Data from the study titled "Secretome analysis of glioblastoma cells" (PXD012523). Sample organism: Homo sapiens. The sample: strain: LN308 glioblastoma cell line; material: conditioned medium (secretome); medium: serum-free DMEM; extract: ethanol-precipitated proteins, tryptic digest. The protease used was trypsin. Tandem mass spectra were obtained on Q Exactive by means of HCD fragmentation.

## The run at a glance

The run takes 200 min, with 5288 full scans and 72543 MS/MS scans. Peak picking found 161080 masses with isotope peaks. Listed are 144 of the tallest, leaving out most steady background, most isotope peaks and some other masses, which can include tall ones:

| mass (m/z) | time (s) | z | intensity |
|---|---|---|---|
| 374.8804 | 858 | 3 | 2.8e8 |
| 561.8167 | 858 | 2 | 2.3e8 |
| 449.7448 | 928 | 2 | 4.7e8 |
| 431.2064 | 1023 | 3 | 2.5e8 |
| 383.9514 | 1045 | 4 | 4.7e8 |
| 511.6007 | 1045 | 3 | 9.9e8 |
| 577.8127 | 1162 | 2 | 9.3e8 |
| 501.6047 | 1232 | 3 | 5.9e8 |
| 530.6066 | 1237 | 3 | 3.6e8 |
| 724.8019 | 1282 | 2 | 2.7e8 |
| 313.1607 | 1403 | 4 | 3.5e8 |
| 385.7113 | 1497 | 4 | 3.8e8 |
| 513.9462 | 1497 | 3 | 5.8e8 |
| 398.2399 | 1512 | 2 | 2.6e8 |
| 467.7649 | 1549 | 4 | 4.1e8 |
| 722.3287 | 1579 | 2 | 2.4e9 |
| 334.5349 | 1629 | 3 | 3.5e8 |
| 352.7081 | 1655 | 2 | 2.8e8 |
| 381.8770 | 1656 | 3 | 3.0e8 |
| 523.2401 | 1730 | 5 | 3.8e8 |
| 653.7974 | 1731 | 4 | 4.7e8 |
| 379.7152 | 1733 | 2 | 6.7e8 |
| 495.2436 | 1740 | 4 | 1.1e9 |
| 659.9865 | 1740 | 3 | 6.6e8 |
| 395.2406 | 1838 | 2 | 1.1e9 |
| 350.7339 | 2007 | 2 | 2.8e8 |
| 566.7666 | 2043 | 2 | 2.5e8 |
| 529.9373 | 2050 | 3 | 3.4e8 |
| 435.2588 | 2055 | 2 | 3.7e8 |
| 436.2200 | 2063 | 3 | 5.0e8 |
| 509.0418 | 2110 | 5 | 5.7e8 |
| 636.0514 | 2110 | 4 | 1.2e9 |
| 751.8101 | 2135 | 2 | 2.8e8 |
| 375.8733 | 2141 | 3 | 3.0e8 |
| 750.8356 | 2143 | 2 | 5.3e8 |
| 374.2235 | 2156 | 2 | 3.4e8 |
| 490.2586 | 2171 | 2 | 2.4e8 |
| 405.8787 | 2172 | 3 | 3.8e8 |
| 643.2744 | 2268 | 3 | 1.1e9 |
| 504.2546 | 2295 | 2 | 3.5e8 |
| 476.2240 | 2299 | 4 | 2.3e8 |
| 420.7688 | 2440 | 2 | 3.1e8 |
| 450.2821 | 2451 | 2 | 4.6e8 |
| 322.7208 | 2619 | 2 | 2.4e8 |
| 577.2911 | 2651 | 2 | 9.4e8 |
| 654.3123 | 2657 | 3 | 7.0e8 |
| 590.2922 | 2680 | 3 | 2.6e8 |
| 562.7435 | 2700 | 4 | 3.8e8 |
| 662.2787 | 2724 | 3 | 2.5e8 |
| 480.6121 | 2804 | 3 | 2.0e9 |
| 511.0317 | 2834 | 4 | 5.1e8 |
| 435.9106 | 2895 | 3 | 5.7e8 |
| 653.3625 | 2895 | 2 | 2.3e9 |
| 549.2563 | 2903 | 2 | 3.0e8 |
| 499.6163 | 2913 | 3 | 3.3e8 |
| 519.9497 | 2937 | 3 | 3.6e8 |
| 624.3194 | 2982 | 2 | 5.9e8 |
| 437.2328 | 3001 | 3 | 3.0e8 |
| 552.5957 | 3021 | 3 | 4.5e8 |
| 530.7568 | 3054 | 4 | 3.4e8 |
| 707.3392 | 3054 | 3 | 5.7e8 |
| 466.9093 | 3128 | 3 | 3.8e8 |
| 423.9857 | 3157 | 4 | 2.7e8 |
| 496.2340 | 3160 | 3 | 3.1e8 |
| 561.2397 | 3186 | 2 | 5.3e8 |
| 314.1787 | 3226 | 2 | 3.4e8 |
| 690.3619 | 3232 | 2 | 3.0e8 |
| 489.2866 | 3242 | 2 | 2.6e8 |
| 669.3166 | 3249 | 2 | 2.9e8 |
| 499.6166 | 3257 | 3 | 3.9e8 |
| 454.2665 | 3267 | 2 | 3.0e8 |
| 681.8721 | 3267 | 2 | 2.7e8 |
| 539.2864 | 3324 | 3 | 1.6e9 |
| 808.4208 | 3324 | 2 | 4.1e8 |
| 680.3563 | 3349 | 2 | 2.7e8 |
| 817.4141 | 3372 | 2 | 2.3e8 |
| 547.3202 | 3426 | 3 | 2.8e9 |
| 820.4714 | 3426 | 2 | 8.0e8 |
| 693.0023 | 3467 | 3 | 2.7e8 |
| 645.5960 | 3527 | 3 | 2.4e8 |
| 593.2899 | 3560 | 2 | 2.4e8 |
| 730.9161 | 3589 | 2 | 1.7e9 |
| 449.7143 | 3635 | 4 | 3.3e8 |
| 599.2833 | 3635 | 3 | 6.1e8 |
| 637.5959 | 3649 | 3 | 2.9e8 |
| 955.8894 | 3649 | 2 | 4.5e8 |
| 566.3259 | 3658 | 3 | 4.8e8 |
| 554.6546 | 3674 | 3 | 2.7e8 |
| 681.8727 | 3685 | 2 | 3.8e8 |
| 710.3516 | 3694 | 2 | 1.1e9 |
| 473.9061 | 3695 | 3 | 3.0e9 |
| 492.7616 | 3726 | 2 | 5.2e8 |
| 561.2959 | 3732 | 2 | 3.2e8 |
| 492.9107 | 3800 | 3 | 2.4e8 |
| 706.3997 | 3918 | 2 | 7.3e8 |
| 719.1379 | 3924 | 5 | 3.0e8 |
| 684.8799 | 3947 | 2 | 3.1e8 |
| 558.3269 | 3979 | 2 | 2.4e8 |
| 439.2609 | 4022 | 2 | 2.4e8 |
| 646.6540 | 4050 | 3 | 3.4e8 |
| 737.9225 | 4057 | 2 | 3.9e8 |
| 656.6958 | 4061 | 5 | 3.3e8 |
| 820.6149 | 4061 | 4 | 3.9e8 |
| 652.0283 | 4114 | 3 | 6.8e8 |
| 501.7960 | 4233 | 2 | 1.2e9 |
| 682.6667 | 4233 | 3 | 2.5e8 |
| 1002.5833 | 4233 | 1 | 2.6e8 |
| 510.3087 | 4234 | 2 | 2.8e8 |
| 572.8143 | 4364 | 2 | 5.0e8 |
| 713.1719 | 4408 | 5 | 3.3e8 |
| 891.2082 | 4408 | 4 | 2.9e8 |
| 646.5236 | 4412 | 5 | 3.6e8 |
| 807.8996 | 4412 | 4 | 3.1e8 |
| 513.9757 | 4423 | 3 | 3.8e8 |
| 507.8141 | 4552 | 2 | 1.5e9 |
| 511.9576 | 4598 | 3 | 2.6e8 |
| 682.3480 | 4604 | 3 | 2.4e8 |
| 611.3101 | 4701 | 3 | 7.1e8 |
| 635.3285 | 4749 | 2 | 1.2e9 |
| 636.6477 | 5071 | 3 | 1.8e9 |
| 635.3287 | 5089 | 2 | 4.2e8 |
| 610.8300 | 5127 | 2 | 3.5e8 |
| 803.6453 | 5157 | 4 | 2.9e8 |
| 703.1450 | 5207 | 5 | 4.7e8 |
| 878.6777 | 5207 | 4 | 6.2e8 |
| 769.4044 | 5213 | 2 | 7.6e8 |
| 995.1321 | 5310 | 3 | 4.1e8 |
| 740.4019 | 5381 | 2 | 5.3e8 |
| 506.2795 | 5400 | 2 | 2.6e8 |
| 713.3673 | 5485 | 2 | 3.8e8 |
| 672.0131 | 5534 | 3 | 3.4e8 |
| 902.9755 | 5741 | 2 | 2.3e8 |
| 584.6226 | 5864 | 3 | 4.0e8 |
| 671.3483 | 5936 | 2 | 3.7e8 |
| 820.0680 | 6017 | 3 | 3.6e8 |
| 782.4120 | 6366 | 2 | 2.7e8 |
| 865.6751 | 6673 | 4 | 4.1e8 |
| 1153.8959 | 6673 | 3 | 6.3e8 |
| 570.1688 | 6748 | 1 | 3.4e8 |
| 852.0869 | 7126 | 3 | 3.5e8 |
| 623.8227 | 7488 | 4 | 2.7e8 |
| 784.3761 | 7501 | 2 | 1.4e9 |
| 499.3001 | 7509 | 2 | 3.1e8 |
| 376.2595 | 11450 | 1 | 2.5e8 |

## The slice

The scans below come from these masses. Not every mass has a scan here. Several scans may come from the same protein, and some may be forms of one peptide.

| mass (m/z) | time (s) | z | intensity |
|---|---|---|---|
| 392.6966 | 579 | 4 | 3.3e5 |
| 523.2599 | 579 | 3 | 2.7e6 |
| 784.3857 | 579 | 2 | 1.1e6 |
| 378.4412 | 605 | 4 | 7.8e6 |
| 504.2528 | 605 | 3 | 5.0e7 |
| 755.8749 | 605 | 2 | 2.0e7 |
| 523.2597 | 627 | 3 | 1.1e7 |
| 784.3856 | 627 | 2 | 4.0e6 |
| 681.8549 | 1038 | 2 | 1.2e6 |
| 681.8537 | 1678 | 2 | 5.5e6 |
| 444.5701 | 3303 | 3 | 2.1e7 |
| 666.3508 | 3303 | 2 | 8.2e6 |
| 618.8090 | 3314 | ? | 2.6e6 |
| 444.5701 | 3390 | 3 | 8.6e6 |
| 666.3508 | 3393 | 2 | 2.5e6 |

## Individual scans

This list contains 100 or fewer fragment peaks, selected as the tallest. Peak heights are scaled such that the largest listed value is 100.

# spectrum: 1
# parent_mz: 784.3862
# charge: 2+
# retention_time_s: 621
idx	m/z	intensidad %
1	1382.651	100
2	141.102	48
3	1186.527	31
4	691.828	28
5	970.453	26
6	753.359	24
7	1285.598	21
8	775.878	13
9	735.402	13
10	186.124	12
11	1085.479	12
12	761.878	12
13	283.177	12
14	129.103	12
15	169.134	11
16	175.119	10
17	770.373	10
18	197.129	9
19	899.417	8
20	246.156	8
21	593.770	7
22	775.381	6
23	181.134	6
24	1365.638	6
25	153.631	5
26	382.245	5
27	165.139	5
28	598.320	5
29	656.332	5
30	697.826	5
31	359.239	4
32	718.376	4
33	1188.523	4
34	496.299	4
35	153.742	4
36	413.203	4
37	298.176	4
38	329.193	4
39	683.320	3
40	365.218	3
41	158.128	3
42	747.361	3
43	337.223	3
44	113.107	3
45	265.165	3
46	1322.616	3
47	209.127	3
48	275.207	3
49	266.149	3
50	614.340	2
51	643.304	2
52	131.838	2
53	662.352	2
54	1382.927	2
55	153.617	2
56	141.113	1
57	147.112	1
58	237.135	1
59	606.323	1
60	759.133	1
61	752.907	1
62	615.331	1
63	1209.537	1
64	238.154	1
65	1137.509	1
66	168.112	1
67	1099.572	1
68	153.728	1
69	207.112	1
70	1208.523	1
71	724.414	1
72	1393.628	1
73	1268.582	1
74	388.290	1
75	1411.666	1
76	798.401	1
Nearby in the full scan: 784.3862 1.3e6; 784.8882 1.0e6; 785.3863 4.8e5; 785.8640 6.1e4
Interpreted peaks: 175.12 [y1] | 246.16 [y2] | 359.24 [y3] | 496.30 [y4] | 656.33 [y5] | 770.37 [y6] | 899.42 [y7] | 970.45 [y8] | 1085.48 [y9] | 1186.53 [y10] | 593.77 [y10^2] | 1285.60 [y11] | 643.30 [y11^2] | 1382.65 [y12] | 691.83 [y12^2] | 186.12 [b1] | 283.18 [b2] | 382.25 [b3] | 598.32 [b5] | 798.40 [b7] | 1209.54 [b10] | 1322.62 [b11] | 683.32 [y12-NH3^2] | 265.17 [b2-H2O] | 266.15 [b2-NH3] | 365.22 [b3-NH3] | 158.13 [a1] | 775.38 [prec-H2O^2] | 775.88 [prec-NH3^2] | 169.13 [int PV-CO] | 197.13 [int PV] | 298.18 [int PVT] | 413.20 [int PVTD]
Proposed sequence: [Carbamidomethyl]-KPVTDAENC[Carbamidomethyl]HLAR
Probability: 70%
Also possible: K[Carbamidomethyl]PVTDAENC[Carbamidomethyl]HLAR (confidence 20%)
The peaks do not settle the modification site.
From: Serotransferrin (TF, Q29443, Bos taurus), a common contaminant

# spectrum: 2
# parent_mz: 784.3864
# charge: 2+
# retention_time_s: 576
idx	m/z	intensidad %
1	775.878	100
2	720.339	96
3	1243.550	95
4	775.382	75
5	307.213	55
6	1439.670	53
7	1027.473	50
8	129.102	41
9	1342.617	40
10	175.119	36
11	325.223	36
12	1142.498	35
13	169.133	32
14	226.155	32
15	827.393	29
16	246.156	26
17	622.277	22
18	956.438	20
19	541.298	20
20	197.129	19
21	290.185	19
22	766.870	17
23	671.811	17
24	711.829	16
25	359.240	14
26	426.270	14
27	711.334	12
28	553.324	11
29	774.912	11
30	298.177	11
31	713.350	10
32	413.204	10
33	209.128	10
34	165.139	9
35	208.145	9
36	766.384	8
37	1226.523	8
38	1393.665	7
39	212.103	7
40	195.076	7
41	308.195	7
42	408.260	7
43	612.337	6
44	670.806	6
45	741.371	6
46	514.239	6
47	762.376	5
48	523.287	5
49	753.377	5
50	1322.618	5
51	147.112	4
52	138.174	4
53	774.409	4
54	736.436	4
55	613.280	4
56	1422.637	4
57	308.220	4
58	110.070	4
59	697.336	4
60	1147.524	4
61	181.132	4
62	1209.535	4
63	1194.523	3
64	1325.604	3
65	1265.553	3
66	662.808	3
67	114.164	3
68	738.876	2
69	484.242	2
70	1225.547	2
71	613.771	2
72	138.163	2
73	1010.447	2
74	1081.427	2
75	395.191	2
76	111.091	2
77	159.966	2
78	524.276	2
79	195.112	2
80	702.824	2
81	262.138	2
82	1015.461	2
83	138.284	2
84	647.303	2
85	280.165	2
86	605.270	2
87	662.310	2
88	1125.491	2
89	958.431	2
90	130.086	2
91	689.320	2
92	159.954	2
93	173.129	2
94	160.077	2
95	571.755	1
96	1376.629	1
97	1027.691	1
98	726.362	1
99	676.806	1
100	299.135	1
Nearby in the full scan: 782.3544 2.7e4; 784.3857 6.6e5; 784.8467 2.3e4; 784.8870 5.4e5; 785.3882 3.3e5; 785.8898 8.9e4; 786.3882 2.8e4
Interpreted peaks: 175.12 [y1] | 246.16 [y2] | 359.24 [y3] | 553.32 [y4] | 713.35 [y5] | 827.39 [y6] | 956.44 [y7] | 1027.47 [y8] | 514.24 [y8^2] | 1142.50 [y9] | 571.76 [y9^2] | 1243.55 [y10] | 622.28 [y10^2] | 1342.62 [y11] | 671.81 [y11^2] | 1439.67 [y12] | 720.34 [y12^2] | 226.16 [b2] | 325.22 [b3] | 426.27 [b4] | 541.30 [b5] | 612.34 [b6] | 741.37 [b7] | 1015.46 [b9] | 1209.54 [b10] | 605.27 [b10^2] | 1322.62 [b11] | 1393.67 [b12] | 697.34 [b12^2] | 1010.45 [y8-NH3] | 1225.55 [y10-H2O] | 1226.52 [y10-NH3] | 613.77 [y10-NH3^2] | 662.81 [y11-H2O^2] | 1422.64 [y12-NH3] | 711.33 [y12-H2O^2] | 711.83 [y12-NH3^2] | 208.15 [b2-H2O] | 209.13 [b2-NH3] | 307.21 [b3-H2O] | 308.20 [b3-NH3] | 408.26 [b4-H2O] | 523.29 [b5-H2O] | 524.28 [b5-NH3] | 1376.63 [b12-NH3] | 775.38 [prec-H2O^2] | 775.88 [prec-NH3^2] | 169.13 [int PV-CO] | 197.13 [int PV] | 280.17 [int PVT-H2O] | 298.18 [int PVT] | 413.20 [int PVTD] | 484.24 [int PVTDA] | 613.28 [int PVTDAE] | 110.07 [Imm-H]
Proposed sequence: KPVTDAENC[Carbamidomethyl]H[Carbamidomethyl]LAR
Probability: 90%
From: Serotransferrin (TF, Q29443, Bos taurus), a common contaminant

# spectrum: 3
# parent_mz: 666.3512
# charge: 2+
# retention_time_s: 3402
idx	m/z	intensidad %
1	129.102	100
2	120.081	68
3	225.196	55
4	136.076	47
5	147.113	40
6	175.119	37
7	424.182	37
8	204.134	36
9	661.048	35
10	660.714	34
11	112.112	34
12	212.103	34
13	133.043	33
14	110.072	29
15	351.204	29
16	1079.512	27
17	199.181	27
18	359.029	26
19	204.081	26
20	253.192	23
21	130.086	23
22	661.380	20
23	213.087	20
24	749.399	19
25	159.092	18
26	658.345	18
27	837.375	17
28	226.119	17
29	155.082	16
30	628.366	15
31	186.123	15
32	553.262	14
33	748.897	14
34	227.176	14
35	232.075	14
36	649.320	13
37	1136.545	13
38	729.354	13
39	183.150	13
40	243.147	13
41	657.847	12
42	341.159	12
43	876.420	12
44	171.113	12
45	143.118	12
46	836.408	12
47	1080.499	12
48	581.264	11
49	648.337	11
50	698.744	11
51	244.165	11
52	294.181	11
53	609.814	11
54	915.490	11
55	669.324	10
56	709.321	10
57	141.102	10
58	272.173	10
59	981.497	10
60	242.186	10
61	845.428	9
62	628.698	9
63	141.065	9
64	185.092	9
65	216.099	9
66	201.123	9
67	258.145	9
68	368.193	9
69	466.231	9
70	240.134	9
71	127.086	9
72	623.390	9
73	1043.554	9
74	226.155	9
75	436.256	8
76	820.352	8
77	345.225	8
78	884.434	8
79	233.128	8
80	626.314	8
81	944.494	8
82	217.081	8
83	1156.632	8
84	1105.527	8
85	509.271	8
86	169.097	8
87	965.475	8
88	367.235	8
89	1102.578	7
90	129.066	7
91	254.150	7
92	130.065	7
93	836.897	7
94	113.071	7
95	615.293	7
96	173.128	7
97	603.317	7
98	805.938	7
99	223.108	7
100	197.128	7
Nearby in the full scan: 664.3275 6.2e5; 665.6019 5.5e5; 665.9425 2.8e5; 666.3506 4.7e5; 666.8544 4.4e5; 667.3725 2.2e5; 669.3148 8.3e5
Interpreted peaks: none
Proposed sequence: none found

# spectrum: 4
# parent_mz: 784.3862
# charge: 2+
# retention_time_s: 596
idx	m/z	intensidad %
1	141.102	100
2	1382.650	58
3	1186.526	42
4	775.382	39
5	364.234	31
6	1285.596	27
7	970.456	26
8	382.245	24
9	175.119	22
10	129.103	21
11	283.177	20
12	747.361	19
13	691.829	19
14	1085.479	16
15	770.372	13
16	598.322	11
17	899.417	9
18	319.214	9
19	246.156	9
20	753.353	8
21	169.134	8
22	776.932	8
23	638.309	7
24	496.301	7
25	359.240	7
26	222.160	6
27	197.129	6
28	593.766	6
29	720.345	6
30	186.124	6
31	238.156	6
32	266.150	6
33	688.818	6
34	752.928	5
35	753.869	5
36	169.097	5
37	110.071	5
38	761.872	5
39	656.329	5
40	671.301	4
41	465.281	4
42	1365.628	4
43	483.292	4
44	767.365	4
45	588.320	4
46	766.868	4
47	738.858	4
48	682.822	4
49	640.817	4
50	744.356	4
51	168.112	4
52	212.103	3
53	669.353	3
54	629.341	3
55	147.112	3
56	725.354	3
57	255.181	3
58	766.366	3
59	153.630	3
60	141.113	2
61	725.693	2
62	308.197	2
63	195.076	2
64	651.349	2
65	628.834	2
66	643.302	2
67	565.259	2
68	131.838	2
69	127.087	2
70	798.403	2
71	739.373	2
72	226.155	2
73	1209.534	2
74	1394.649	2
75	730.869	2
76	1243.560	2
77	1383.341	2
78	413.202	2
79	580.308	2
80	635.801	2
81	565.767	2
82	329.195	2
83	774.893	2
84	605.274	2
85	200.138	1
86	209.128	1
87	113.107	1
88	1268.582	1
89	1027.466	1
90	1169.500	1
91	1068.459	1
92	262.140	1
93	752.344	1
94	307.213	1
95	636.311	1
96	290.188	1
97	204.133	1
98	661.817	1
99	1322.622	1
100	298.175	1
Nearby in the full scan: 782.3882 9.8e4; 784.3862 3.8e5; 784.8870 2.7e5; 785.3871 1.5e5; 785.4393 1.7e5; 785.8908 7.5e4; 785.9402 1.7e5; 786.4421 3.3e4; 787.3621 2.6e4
The same precursor as scan 2 and at about the same time. A modification may sit on another residue here, which would move the fragments between the two sites. The peaks in common include scan 2's b10, b10^2, b11, y1, y2 and y3.
Interpreted peaks: 175.12 [y1] | 246.16 [y2] | 359.24 [y3] | 496.30 [y4] | 656.33 [y5] | 770.37 [y6] | 899.42 [y7] | 970.46 [y8] | 1085.48 [y9] | 1186.53 [y10] | 593.77 [y10^2] | 1285.60 [y11] | 643.30 [y11^2] | 1382.65 [y12] | 691.83 [y12^2] | 186.12 [b1] | 283.18 [b2] | 382.25 [b3] | 483.29 [b4] | 598.32 [b5] | 669.35 [b6] | 798.40 [b7] | 1209.53 [b10] | 605.27 [b10^2] | 1322.62 [b11] | 661.82 [b11^2] | 753.35 [y6-NH3] | 1068.46 [y9-NH3] | 1169.50 [y10-NH3] | 1268.58 [y11-NH3] | 1365.63 [y12-NH3] | 682.82 [y12-H2O^2] | 266.15 [b2-NH3] | 364.23 [b3-H2O] | 465.28 [b4-H2O] | 580.31 [b5-H2O] | 651.35 [b6-H2O] | 688.82 [b12-NH3^2] | 255.18 [a2] | 775.38 [prec-H2O^2] | 169.13 [int PV-CO] | 197.13 [int PV] | 298.18 [int PVT] | 413.20 [int PVTD] | 110.07 [Imm-H]
Proposed sequence: [Carbamidomethyl]-KPVTDAENC[Carbamidomethyl]HLAR
Probability: 70%
Also possible: K[Carbamidomethyl]PVTDAENC[Carbamidomethyl]HLAR (confidence 15%)
The peaks do not settle the modification site.
From: Serotransferrin (TF, Q29443, Bos taurus), a common contaminant

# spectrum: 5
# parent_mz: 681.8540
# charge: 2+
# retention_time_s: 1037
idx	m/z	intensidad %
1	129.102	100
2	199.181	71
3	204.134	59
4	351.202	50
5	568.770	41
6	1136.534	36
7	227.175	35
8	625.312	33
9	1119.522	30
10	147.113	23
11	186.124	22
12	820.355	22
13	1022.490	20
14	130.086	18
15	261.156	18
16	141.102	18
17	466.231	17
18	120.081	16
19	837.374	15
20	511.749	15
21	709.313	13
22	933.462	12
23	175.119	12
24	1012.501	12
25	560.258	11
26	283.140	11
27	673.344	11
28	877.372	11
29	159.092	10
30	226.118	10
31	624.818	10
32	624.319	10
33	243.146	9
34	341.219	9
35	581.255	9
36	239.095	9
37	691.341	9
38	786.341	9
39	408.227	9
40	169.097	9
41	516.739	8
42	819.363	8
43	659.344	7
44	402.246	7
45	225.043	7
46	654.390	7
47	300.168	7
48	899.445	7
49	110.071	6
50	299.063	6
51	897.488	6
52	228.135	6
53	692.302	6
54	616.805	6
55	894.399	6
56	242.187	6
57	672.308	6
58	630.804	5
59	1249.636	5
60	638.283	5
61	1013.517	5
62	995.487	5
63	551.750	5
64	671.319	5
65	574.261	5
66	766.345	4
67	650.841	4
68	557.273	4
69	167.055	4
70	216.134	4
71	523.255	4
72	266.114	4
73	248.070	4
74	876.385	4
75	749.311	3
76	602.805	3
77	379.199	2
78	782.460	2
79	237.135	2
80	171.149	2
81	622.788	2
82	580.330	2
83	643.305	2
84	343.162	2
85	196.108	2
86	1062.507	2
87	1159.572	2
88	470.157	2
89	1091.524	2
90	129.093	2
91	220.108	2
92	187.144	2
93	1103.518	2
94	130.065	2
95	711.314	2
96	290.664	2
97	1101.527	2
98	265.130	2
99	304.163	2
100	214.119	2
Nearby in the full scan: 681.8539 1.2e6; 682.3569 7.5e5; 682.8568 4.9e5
Interpreted peaks: 147.11 [y1] | 204.13 [y2] | 351.20 [y3] | 466.23 [y4] | 581.26 [y5] | 709.31 [y6] | 837.37 [y7] | 1022.49 [y8] | 511.75 [y8^2] | 1136.53 [y9] | 568.77 [y9^2] | 625.31 [y10^2] | 227.18 [b2] | 341.22 [b3] | 654.39 [b5] | 782.46 [b6] | 1012.50 [b8] | 1159.57 [b9] | 129.10 [y1-H2O] | 130.09 [y1-NH3] | 186.12 [y2-H2O] | 819.36 [y7-H2O] | 820.36 [y7-NH3] | 560.26 [y9-NH3^2] | 616.81 [y10-NH3^2] | 995.49 [b8-NH3] | 199.18 [a2] | 673.34 [prec-NH3^2] | 228.14 [int LN] | 300.17 [int NK[Carbamidomethyl]] | 120.08 [Imm-F]
Proposed sequence: ILNK[Carbamidomethyl]QQDDFGK
Probability: 75%
From: Serotransferrin (TF, Q29443, Bos taurus), a common contaminant, if the peptide is right

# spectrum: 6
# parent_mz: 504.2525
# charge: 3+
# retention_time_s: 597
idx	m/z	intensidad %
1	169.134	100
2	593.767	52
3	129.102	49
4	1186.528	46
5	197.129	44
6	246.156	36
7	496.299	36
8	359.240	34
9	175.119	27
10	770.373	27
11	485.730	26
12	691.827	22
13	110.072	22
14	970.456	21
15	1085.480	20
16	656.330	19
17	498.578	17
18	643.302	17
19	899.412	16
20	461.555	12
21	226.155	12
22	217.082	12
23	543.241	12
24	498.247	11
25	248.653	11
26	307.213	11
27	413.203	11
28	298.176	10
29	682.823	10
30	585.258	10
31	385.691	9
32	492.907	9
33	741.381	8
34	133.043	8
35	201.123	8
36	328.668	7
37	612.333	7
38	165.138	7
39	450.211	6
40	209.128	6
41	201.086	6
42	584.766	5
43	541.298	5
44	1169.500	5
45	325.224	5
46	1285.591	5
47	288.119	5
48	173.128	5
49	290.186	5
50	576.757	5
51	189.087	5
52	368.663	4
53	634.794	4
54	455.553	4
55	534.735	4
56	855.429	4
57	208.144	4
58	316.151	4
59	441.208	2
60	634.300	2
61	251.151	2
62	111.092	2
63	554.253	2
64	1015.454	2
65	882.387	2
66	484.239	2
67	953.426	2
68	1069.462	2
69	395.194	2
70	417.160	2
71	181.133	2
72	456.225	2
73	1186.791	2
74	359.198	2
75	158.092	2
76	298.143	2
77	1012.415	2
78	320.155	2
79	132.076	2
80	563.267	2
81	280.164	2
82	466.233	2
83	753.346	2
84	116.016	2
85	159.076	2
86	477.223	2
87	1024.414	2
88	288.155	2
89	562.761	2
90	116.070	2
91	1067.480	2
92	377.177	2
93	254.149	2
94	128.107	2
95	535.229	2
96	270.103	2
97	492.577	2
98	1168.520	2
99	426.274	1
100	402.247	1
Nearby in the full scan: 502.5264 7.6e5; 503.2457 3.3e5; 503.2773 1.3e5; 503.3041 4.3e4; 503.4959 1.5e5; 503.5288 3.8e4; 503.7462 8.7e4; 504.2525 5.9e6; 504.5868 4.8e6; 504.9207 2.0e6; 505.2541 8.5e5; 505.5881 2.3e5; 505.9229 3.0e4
Against scan 2, this peptide measures about 57.02 Da lighter. The peaks in common include that scan's b4, b5, b6, b7, b9, y1, y2 and y3. Shifted by that mass, divided by the ion's charge: that scan's b10^2 to 576.76, y4 to 496.30, y5 to 656.33, y6 to 770.37, y7 to 899.41.
Interpreted peaks: 175.12 [y1] | 246.16 [y2] | 359.24 [y3] | 496.30 [y4] | 248.65 [y4^2] | 656.33 [y5] | 328.67 [y5^2] | 770.37 [y6] | 385.69 [y6^2] | 899.41 [y7] | 450.21 [y7^2] | 970.46 [y8] | 485.73 [y8^2] | 1085.48 [y9] | 543.24 [y9^2] | 1186.53 [y10] | 593.77 [y10^2] | 1285.59 [y11] | 643.30 [y11^2] | 691.83 [y12^2] | 461.56 [y12^3] | 226.16 [b2] | 325.22 [b3] | 426.27 [b4] | 541.30 [b5] | 612.33 [b6] | 741.38 [b7] | 855.43 [b8] | 1015.45 [b9] | 576.76 [b10^2] | 158.09 [y1-NH3] | 320.16 [y5-NH3^2] | 753.35 [y6-NH3] | 377.18 [y6-NH3^2] | 882.39 [y7-NH3] | 441.21 [y7-H2O^2] | 953.43 [y8-NH3] | 534.74 [y9-NH3^2] | 1168.52 [y10-H2O] | 1169.50 [y10-NH3] | 584.77 [y10-H2O^2] | 585.26 [y10-NH3^2] | 634.30 [y11-H2O^2] | 634.79 [y11-NH3^2] | 682.82 [y12-H2O^2] | 208.14 [b2-H2O] | 209.13 [b2-NH3] | 307.21 [b3-H2O] | 498.25 [prec-H2O^3] | 498.58 [prec-NH3^3] | 169.13 [int PV-CO] | 173.13 [int VT-CO] | 189.09 [int TD-CO] | 197.13 [int PV] | 201.09 [int AE] | 201.12 [int VT] | 217.08 [int TD] | 251.15 [int HL] | 280.16 [int PVT-H2O] | 288.12 [int TDA] | 298.18 [int PVT] | 316.15 [int VTD] | 413.20 [int PVTD] | 417.16 [int TDAE] | 484.24 [int PVTDA] | 110.07 [Imm-H] | 133.04 [Imm-C(cam)]
Proposed sequence: KPVTDAENC[Carbamidomethyl]HLAR
Probability: 99%
From: Serotransferrin (TF, Q29443, Bos taurus), a common contaminant

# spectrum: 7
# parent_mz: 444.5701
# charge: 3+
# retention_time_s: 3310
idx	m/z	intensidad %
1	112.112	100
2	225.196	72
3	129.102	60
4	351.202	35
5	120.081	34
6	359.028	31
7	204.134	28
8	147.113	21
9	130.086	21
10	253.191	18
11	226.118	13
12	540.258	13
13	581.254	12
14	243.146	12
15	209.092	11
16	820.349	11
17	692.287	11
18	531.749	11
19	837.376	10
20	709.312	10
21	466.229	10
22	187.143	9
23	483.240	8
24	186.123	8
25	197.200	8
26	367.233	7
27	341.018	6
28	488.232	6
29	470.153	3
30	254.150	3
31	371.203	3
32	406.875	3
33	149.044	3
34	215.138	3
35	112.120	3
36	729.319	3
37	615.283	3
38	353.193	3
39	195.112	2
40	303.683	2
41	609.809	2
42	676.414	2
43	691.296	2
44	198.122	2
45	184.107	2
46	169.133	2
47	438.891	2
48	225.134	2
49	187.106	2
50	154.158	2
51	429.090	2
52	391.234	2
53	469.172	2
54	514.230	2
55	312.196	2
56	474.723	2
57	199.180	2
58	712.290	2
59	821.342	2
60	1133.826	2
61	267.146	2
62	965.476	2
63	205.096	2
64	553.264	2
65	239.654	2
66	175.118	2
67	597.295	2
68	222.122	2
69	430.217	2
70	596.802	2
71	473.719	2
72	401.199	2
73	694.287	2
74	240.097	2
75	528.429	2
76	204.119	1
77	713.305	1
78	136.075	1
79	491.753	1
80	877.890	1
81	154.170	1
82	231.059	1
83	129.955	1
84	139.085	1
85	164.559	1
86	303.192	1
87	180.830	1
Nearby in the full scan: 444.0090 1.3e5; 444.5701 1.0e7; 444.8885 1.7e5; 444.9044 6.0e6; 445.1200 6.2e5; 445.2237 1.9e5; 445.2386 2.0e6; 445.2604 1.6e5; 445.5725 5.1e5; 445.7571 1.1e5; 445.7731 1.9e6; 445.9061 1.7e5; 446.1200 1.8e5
Interpreted peaks: 147.11 [y1] | 204.13 [y2] | 351.20 [y3] | 466.23 [y4] | 581.25 [y5] | 709.31 [y6] | 837.38 [y7] | 965.48 [y8] | 483.24 [y8^2] | 540.26 [y9^2] | 596.80 [y10^2] | 253.19 [b2] | 367.23 [b3] | 312.20 [b5^2] | 129.10 [y1-H2O] | 130.09 [y1-NH3] | 186.12 [y2-H2O] | 187.11 [y2-NH3] | 691.30 [y6-H2O] | 692.29 [y6-NH3] | 820.35 [y7-NH3] | 474.72 [y8-NH3^2] | 531.75 [y9-NH3^2] | 239.65 [b4-NH3^2] | 303.19 [b5-H2O^2] | 303.68 [b5-NH3^2] | 112.11 [a1] | 225.20 [a2] | 438.89 [prec-NH3^3] | 205.10 [int FG] | 231.06 [int DD] | 243.15 [int NK] | 371.20 [int NKQ] | 120.08 [Imm-F]
Proposed sequence: [Delta:H(2)C(2)]-ILNKQQDDFGK
Probability: 85%
From: Serotransferrin (TF, Q29443, Bos taurus), a common contaminant

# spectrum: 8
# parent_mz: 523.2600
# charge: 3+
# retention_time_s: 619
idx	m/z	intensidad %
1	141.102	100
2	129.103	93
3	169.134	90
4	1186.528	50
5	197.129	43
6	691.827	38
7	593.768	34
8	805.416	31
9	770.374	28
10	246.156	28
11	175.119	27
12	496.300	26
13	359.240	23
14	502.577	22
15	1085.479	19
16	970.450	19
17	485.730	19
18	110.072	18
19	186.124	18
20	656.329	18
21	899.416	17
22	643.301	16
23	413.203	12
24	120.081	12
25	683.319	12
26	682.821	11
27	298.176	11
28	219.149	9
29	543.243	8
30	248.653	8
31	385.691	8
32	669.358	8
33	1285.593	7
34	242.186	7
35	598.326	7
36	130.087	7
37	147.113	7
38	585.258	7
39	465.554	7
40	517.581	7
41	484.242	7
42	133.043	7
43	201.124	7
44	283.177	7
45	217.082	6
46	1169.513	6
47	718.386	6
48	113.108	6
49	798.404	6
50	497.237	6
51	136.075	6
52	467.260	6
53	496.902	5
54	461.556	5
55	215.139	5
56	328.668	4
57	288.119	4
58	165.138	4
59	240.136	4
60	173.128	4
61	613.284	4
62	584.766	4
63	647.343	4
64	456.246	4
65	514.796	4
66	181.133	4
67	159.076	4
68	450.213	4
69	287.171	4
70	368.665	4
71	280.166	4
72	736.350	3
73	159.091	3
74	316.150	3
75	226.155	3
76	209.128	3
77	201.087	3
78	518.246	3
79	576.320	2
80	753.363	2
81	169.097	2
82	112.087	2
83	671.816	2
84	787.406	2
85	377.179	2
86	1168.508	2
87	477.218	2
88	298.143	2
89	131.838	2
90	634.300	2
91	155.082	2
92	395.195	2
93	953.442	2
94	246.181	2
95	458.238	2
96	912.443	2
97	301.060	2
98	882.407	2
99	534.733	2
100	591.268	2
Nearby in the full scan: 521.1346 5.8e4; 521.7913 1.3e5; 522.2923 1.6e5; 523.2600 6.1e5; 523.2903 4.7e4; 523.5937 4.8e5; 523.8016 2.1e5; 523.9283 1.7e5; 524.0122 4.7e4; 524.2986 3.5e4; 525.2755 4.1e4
The same neutral mass as scan 2, in a different charge state. A modification may sit on another residue here, which would move the fragments between the two sites. Shared peaks include that scan's y1, y2 and y3.
Interpreted peaks: 175.12 [y1] | 246.16 [y2] | 359.24 [y3] | 496.30 [y4] | 248.65 [y4^2] | 656.33 [y5] | 328.67 [y5^2] | 770.37 [y6] | 385.69 [y6^2] | 899.42 [y7] | 450.21 [y7^2] | 970.45 [y8] | 485.73 [y8^2] | 1085.48 [y9] | 543.24 [y9^2] | 1186.53 [y10] | 593.77 [y10^2] | 1285.59 [y11] | 643.30 [y11^2] | 691.83 [y12^2] | 461.56 [y12^3] | 186.12 [b1] | 283.18 [b2] | 598.33 [b5] | 669.36 [b6] | 798.40 [b7] | 912.44 [b8] | 377.18 [y6-NH3^2] | 477.22 [y8-NH3^2] | 534.73 [y9-NH3^2] | 1168.51 [y10-H2O] | 1169.51 [y10-NH3] | 584.77 [y10-H2O^2] | 585.26 [y10-NH3^2] | 634.30 [y11-H2O^2] | 682.82 [y12-H2O^2] | 683.32 [y12-NH3^2] | 517.58 [prec-NH3^3] | 169.13 [int PV-CO] | 173.13 [int VT-CO] | 197.13 [int PV] | 201.09 [int AE] | 201.12 [int VT] | 217.08 [int TD] | 280.17 [int PVT-H2O] | 288.12 [int TDA] | 298.18 [int PVT] | 316.15 [int VTD] | 413.20 [int PVTD] | 484.24 [int PVTDA] | 613.28 [int PVTDAE] | 110.07 [Imm-H] | 112.09 [Imm-R-NH3] | 133.04 [Imm-C(cam)]
Proposed sequence: [Carbamidomethyl]-KPVTDAENC[Carbamidomethyl]HLAR
Probability: 60%
Also possible: K[Carbamidomethyl]PVTDAENC[Carbamidomethyl]HLAR (confidence 30%)
The peaks do not settle the modification site.
From: Serotransferrin (TF, Q29443, Bos taurus), a common contaminant

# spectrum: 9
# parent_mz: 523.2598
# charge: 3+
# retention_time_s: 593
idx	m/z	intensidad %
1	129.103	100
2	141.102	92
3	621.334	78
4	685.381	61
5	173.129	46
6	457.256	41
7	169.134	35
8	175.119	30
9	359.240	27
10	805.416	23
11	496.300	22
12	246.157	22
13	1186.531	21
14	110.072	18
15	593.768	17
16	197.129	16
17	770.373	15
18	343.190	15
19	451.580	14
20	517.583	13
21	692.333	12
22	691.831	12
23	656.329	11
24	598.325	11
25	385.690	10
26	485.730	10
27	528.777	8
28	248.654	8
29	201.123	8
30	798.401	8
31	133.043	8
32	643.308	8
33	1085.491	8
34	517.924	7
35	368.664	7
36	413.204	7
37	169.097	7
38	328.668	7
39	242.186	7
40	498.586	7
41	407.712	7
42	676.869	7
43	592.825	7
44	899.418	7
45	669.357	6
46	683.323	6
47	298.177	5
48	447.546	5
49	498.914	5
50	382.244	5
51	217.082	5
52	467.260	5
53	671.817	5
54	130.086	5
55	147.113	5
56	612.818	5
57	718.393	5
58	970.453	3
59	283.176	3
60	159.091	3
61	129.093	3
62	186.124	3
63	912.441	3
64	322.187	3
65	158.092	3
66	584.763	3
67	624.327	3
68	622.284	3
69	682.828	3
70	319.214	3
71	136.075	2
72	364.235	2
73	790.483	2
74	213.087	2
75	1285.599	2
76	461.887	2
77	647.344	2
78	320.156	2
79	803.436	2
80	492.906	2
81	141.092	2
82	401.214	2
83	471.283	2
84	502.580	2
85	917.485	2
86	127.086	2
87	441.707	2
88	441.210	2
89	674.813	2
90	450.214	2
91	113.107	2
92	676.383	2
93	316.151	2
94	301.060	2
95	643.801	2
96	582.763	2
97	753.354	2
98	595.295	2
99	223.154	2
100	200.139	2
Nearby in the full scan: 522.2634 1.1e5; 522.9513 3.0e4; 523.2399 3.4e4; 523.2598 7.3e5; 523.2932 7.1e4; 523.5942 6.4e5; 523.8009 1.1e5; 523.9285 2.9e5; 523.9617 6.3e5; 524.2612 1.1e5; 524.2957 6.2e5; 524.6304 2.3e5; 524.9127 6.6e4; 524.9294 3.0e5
The same neutral mass as scan 2, in a different charge state and at about the same time. A modification may sit on another residue here, which would move the fragments between the two sites. Recurring here: scan 2's y1, y2 and y3.
Interpreted peaks: 175.12 [y1] | 246.16 [y2] | 359.24 [y3] | 496.30 [y4] | 248.65 [y4^2] | 656.33 [y5] | 328.67 [y5^2] | 770.37 [y6] | 385.69 [y6^2] | 899.42 [y7] | 450.21 [y7^2] | 970.45 [y8] | 485.73 [y8^2] | 1085.49 [y9] | 1186.53 [y10] | 593.77 [y10^2] | 1285.60 [y11] | 643.31 [y11^2] | 691.83 [y12^2] | 186.12 [b1] | 283.18 [b2] | 382.24 [b3] | 598.33 [b5] | 669.36 [b6] | 798.40 [b7] | 912.44 [b8] | 158.09 [y1-NH3] | 320.16 [y5-NH3^2] | 753.35 [y6-NH3] | 441.21 [y7-H2O^2] | 584.76 [y10-H2O^2] | 682.83 [y12-H2O^2] | 683.32 [y12-NH3^2] | 364.24 [b3-H2O] | 517.58 [prec-NH3^3] | 298.18 [int PVT] | 316.15 [int VTD] | 322.19 [int HLA] | 413.20 [int PVTD] | 110.07 [Imm-H] | 133.04 [Imm-C(cam)] | 441.71 [y7-H2O^2 iso1] | 692.33 [y12^2 iso1]
Proposed sequence: [Carbamidomethyl]-KPVTDAENC[Carbamidomethyl]HLAR
Probability: 70%
Also possible: K[Carbamidomethyl]PVTDAENC[Carbamidomethyl]HLAR (confidence 20%)
The peaks do not settle the modification site.
From: Serotransferrin (TF, Q29443, Bos taurus), a common contaminant

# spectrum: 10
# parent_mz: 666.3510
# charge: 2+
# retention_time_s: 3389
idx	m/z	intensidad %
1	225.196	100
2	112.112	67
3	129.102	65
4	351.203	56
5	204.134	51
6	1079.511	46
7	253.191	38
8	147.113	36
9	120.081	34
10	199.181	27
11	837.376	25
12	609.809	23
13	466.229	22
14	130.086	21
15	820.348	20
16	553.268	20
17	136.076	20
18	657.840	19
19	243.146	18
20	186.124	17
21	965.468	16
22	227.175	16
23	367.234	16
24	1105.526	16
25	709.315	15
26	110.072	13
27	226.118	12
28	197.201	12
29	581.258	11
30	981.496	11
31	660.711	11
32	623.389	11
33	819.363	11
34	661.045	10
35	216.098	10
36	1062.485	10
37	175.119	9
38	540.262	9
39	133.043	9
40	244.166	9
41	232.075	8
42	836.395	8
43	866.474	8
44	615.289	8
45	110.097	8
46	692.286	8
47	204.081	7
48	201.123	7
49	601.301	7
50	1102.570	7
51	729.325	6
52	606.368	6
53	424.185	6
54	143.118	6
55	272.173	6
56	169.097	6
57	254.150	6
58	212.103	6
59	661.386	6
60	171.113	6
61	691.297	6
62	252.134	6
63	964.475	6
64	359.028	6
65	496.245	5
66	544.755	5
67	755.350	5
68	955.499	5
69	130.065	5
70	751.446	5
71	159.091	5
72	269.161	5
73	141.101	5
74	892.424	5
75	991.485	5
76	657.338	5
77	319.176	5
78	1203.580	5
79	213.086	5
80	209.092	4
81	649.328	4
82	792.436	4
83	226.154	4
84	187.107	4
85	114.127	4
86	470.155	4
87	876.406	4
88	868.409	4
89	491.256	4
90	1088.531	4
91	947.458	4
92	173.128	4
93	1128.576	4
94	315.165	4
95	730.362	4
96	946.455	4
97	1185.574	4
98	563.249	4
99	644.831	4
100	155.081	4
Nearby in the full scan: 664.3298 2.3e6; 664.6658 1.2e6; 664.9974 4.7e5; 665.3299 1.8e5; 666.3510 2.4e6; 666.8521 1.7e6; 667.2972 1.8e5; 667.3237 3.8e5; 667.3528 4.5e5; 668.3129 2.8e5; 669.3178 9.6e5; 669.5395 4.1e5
Interpreted peaks: 147.11 [y1] | 204.13 [y2] | 351.20 [y3] | 466.23 [y4] | 581.26 [y5] | 709.32 [y6] | 837.38 [y7] | 965.47 [y8] | 1079.51 [y9] | 540.26 [y9^2] | 253.19 [b2] | 367.23 [b3] | 623.39 [b5] | 751.45 [b6] | 866.47 [b7] | 981.50 [b8] | 491.26 [b8^2] | 1128.58 [b9] | 129.10 [y1-H2O] | 130.09 [y1-NH3] | 186.12 [y2-H2O] | 187.11 [y2-NH3] | 563.25 [y5-H2O] | 692.29 [y6-NH3] | 819.36 [y7-H2O] | 820.35 [y7-NH3] | 947.46 [y8-H2O] | 1062.49 [y9-NH3] | 964.48 [b8-NH3] | 112.11 [a1] | 225.20 [a2] | 657.84 [prec-NH3^2] | 243.15 [int NK] | 120.08 [Imm-F]
Proposed sequence: [Delta:H(2)C(2)]-ILNKQQDDFGK
Probability: 35%
From: Serotransferrin (TF, Q29443, Bos taurus), a common contaminant, if the peptide is right

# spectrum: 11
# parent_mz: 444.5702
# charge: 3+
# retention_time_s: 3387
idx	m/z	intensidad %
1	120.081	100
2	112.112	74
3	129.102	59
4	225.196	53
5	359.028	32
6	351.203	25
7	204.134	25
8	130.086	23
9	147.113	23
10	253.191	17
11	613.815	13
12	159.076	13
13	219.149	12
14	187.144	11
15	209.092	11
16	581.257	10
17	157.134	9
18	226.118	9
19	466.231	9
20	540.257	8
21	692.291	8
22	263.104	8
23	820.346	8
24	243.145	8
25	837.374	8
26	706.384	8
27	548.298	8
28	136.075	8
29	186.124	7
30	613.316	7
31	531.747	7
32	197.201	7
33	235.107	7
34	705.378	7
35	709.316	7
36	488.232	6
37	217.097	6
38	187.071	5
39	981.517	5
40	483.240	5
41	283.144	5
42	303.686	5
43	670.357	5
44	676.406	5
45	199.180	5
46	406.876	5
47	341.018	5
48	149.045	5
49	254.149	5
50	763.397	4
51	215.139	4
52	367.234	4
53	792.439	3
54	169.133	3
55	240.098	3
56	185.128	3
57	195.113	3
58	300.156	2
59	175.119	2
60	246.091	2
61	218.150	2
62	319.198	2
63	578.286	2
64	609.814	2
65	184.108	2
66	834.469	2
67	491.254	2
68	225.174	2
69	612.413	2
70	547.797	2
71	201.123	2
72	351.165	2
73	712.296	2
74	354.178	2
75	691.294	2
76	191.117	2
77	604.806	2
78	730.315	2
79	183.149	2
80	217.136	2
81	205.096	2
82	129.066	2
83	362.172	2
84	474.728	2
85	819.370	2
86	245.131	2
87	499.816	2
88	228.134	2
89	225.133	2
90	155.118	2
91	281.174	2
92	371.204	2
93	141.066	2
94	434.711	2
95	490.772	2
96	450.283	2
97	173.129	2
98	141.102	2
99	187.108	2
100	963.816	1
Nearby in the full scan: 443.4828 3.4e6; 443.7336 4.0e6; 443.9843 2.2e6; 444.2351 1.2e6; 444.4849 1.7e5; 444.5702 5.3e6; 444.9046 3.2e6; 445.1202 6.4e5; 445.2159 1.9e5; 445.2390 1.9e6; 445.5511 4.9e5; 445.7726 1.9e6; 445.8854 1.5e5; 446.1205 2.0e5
Same precursor as scan 7. Shared peaks include scan 7's y2, y3, y4, y5, y6, y7, y8^2 and y9^2.
Interpreted peaks: 147.11 [y1] | 204.13 [y2] | 351.20 [y3] | 466.23 [y4] | 581.26 [y5] | 709.32 [y6] | 837.37 [y7] | 483.24 [y8^2] | 540.26 [y9^2] | 253.19 [b2] | 367.23 [b3] | 491.25 [b8^2] | 129.10 [y1-H2O] | 130.09 [y1-NH3] | 186.12 [y2-H2O] | 187.11 [y2-NH3] | 692.29 [y6-NH3] | 819.37 [y7-H2O] | 820.35 [y7-NH3] | 474.73 [y8-NH3^2] | 531.75 [y9-NH3^2] | 303.69 [b5-NH3^2] | 112.11 [a1] | 225.20 [a2] | 205.10 [int FG] | 228.13 [int LN] | 235.11 [int DF-CO] | 243.15 [int NK] | 263.10 [int DF] | 371.20 [int NKQ] | 120.08 [Imm-F]
Proposed sequence: [Delta:H(2)C(2)]-ILNKQQDDFGK
Probability: 80%
From: Serotransferrin (TF, Q29443, Bos taurus), a common contaminant, if the peptide is right

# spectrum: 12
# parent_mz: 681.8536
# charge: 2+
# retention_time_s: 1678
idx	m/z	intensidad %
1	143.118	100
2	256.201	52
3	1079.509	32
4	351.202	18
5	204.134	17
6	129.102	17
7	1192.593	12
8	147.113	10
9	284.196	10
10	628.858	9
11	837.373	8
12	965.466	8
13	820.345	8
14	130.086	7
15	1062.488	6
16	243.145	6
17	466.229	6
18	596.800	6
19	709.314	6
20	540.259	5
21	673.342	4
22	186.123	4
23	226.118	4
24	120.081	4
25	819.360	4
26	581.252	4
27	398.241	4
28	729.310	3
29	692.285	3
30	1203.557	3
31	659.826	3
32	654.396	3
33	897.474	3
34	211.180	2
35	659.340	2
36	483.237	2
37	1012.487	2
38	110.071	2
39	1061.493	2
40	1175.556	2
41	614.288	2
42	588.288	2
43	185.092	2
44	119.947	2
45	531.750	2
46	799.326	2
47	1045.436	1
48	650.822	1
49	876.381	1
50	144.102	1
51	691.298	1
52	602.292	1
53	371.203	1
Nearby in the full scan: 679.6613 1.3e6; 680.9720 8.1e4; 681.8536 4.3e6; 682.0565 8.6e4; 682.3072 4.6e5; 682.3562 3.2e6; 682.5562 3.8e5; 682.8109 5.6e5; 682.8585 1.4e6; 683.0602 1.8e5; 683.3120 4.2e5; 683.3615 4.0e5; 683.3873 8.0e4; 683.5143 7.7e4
Compared with scan 7, the neutral mass is about 31.00 Da heavier. The peaks in common include that scan's y4, y5, y6, y7, y8, y8^2, y9^2 and y10^2. Shifted by that mass: that scan's b2 to 284.20, b3 to 398.24.
Interpreted peaks: 147.11 [y1] | 204.13 [y2] | 351.20 [y3] | 466.23 [y4] | 581.25 [y5] | 709.31 [y6] | 837.37 [y7] | 965.47 [y8] | 483.24 [y8^2] | 1079.51 [y9] | 540.26 [y9^2] | 1192.59 [y10] | 596.80 [y10^2] | 284.20 [b2] | 398.24 [b3] | 654.40 [b5] | 897.47 [b7] | 129.10 [y1-H2O] | 130.09 [y1-NH3] | 186.12 [y2-H2O] | 691.30 [y6-H2O] | 692.29 [y6-NH3] | 819.36 [y7-H2O] | 820.35 [y7-NH3] | 1061.49 [y9-H2O] | 1062.49 [y9-NH3] | 531.75 [y9-NH3^2] | 1175.56 [y10-NH3] | 588.29 [y10-NH3^2] | 143.12 [a1] | 256.20 [a2] | 673.34 [prec-NH3^2] | 243.15 [int NK] | 371.20 [int NKQ] | 120.08 [Imm-F]
Proposed sequence: [Carbamidomethyl]-ILNKQQDDFGK
Probability: 80%
From: Serotransferrin (TF, Q29443, Bos taurus), a common contaminant, if the peptide is right

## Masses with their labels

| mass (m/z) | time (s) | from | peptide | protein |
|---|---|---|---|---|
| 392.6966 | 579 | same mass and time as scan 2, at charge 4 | KPVTDAENC[Carbamidomethyl]H[Carbamidomethyl]LAR | TF of Bos taurus, a contaminant |
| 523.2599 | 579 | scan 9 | [Carbamidomethyl]-KPVTDAENC[Carbamidomethyl]HLAR (site uncertain) | TF of Bos taurus, a contaminant |
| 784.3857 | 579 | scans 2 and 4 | KPVTDAENC[Carbamidomethyl]H[Carbamidomethyl]LAR | TF of Bos taurus, a contaminant |
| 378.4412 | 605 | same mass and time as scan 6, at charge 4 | KPVTDAENC[Carbamidomethyl]HLAR | TF of Bos taurus, a contaminant |
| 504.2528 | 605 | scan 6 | KPVTDAENC[Carbamidomethyl]HLAR | TF of Bos taurus, a contaminant |
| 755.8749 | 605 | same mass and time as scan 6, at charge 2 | KPVTDAENC[Carbamidomethyl]HLAR | TF of Bos taurus, a contaminant |
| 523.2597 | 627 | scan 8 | [Carbamidomethyl]-KPVTDAENC[Carbamidomethyl]HLAR (site uncertain) | TF of Bos taurus, a contaminant |
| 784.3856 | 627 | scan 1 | [Carbamidomethyl]-KPVTDAENC[Carbamidomethyl]HLAR (site uncertain) | TF of Bos taurus, a contaminant |
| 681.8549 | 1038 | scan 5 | ILNK[Carbamidomethyl]QQDDFGK (uncertain) | TF of Bos taurus, a contaminant, if the peptide is right |
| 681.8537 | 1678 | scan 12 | [Carbamidomethyl]-ILNKQQDDFGK (uncertain) | TF of Bos taurus, a contaminant, if the peptide is right |
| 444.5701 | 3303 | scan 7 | [Delta:H(2)C(2)]-ILNKQQDDFGK | TF of Bos taurus, a contaminant |
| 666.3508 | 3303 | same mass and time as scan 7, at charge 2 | [Delta:H(2)C(2)]-ILNKQQDDFGK | TF of Bos taurus, a contaminant |
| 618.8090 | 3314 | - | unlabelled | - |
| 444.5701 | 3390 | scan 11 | [Delta:H(2)C(2)]-ILNKQQDDFGK (uncertain) | TF of Bos taurus, a contaminant, if the peptide is right |
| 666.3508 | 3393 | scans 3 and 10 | [Delta:H(2)C(2)]-ILNKQQDDFGK (only a guess) | TF of Bos taurus, a contaminant, if the peptide is right |

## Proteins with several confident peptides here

- Scans 1, 2, 4, 6, 7, 8 and 9: 2 peptides of Serotransferrin (TF, Q29443, Bos taurus), a common contaminant. These scans cover residues 595-607 and 626-636 of its 704 residues. Scans 5, 10, 11 and 12 may belong here too.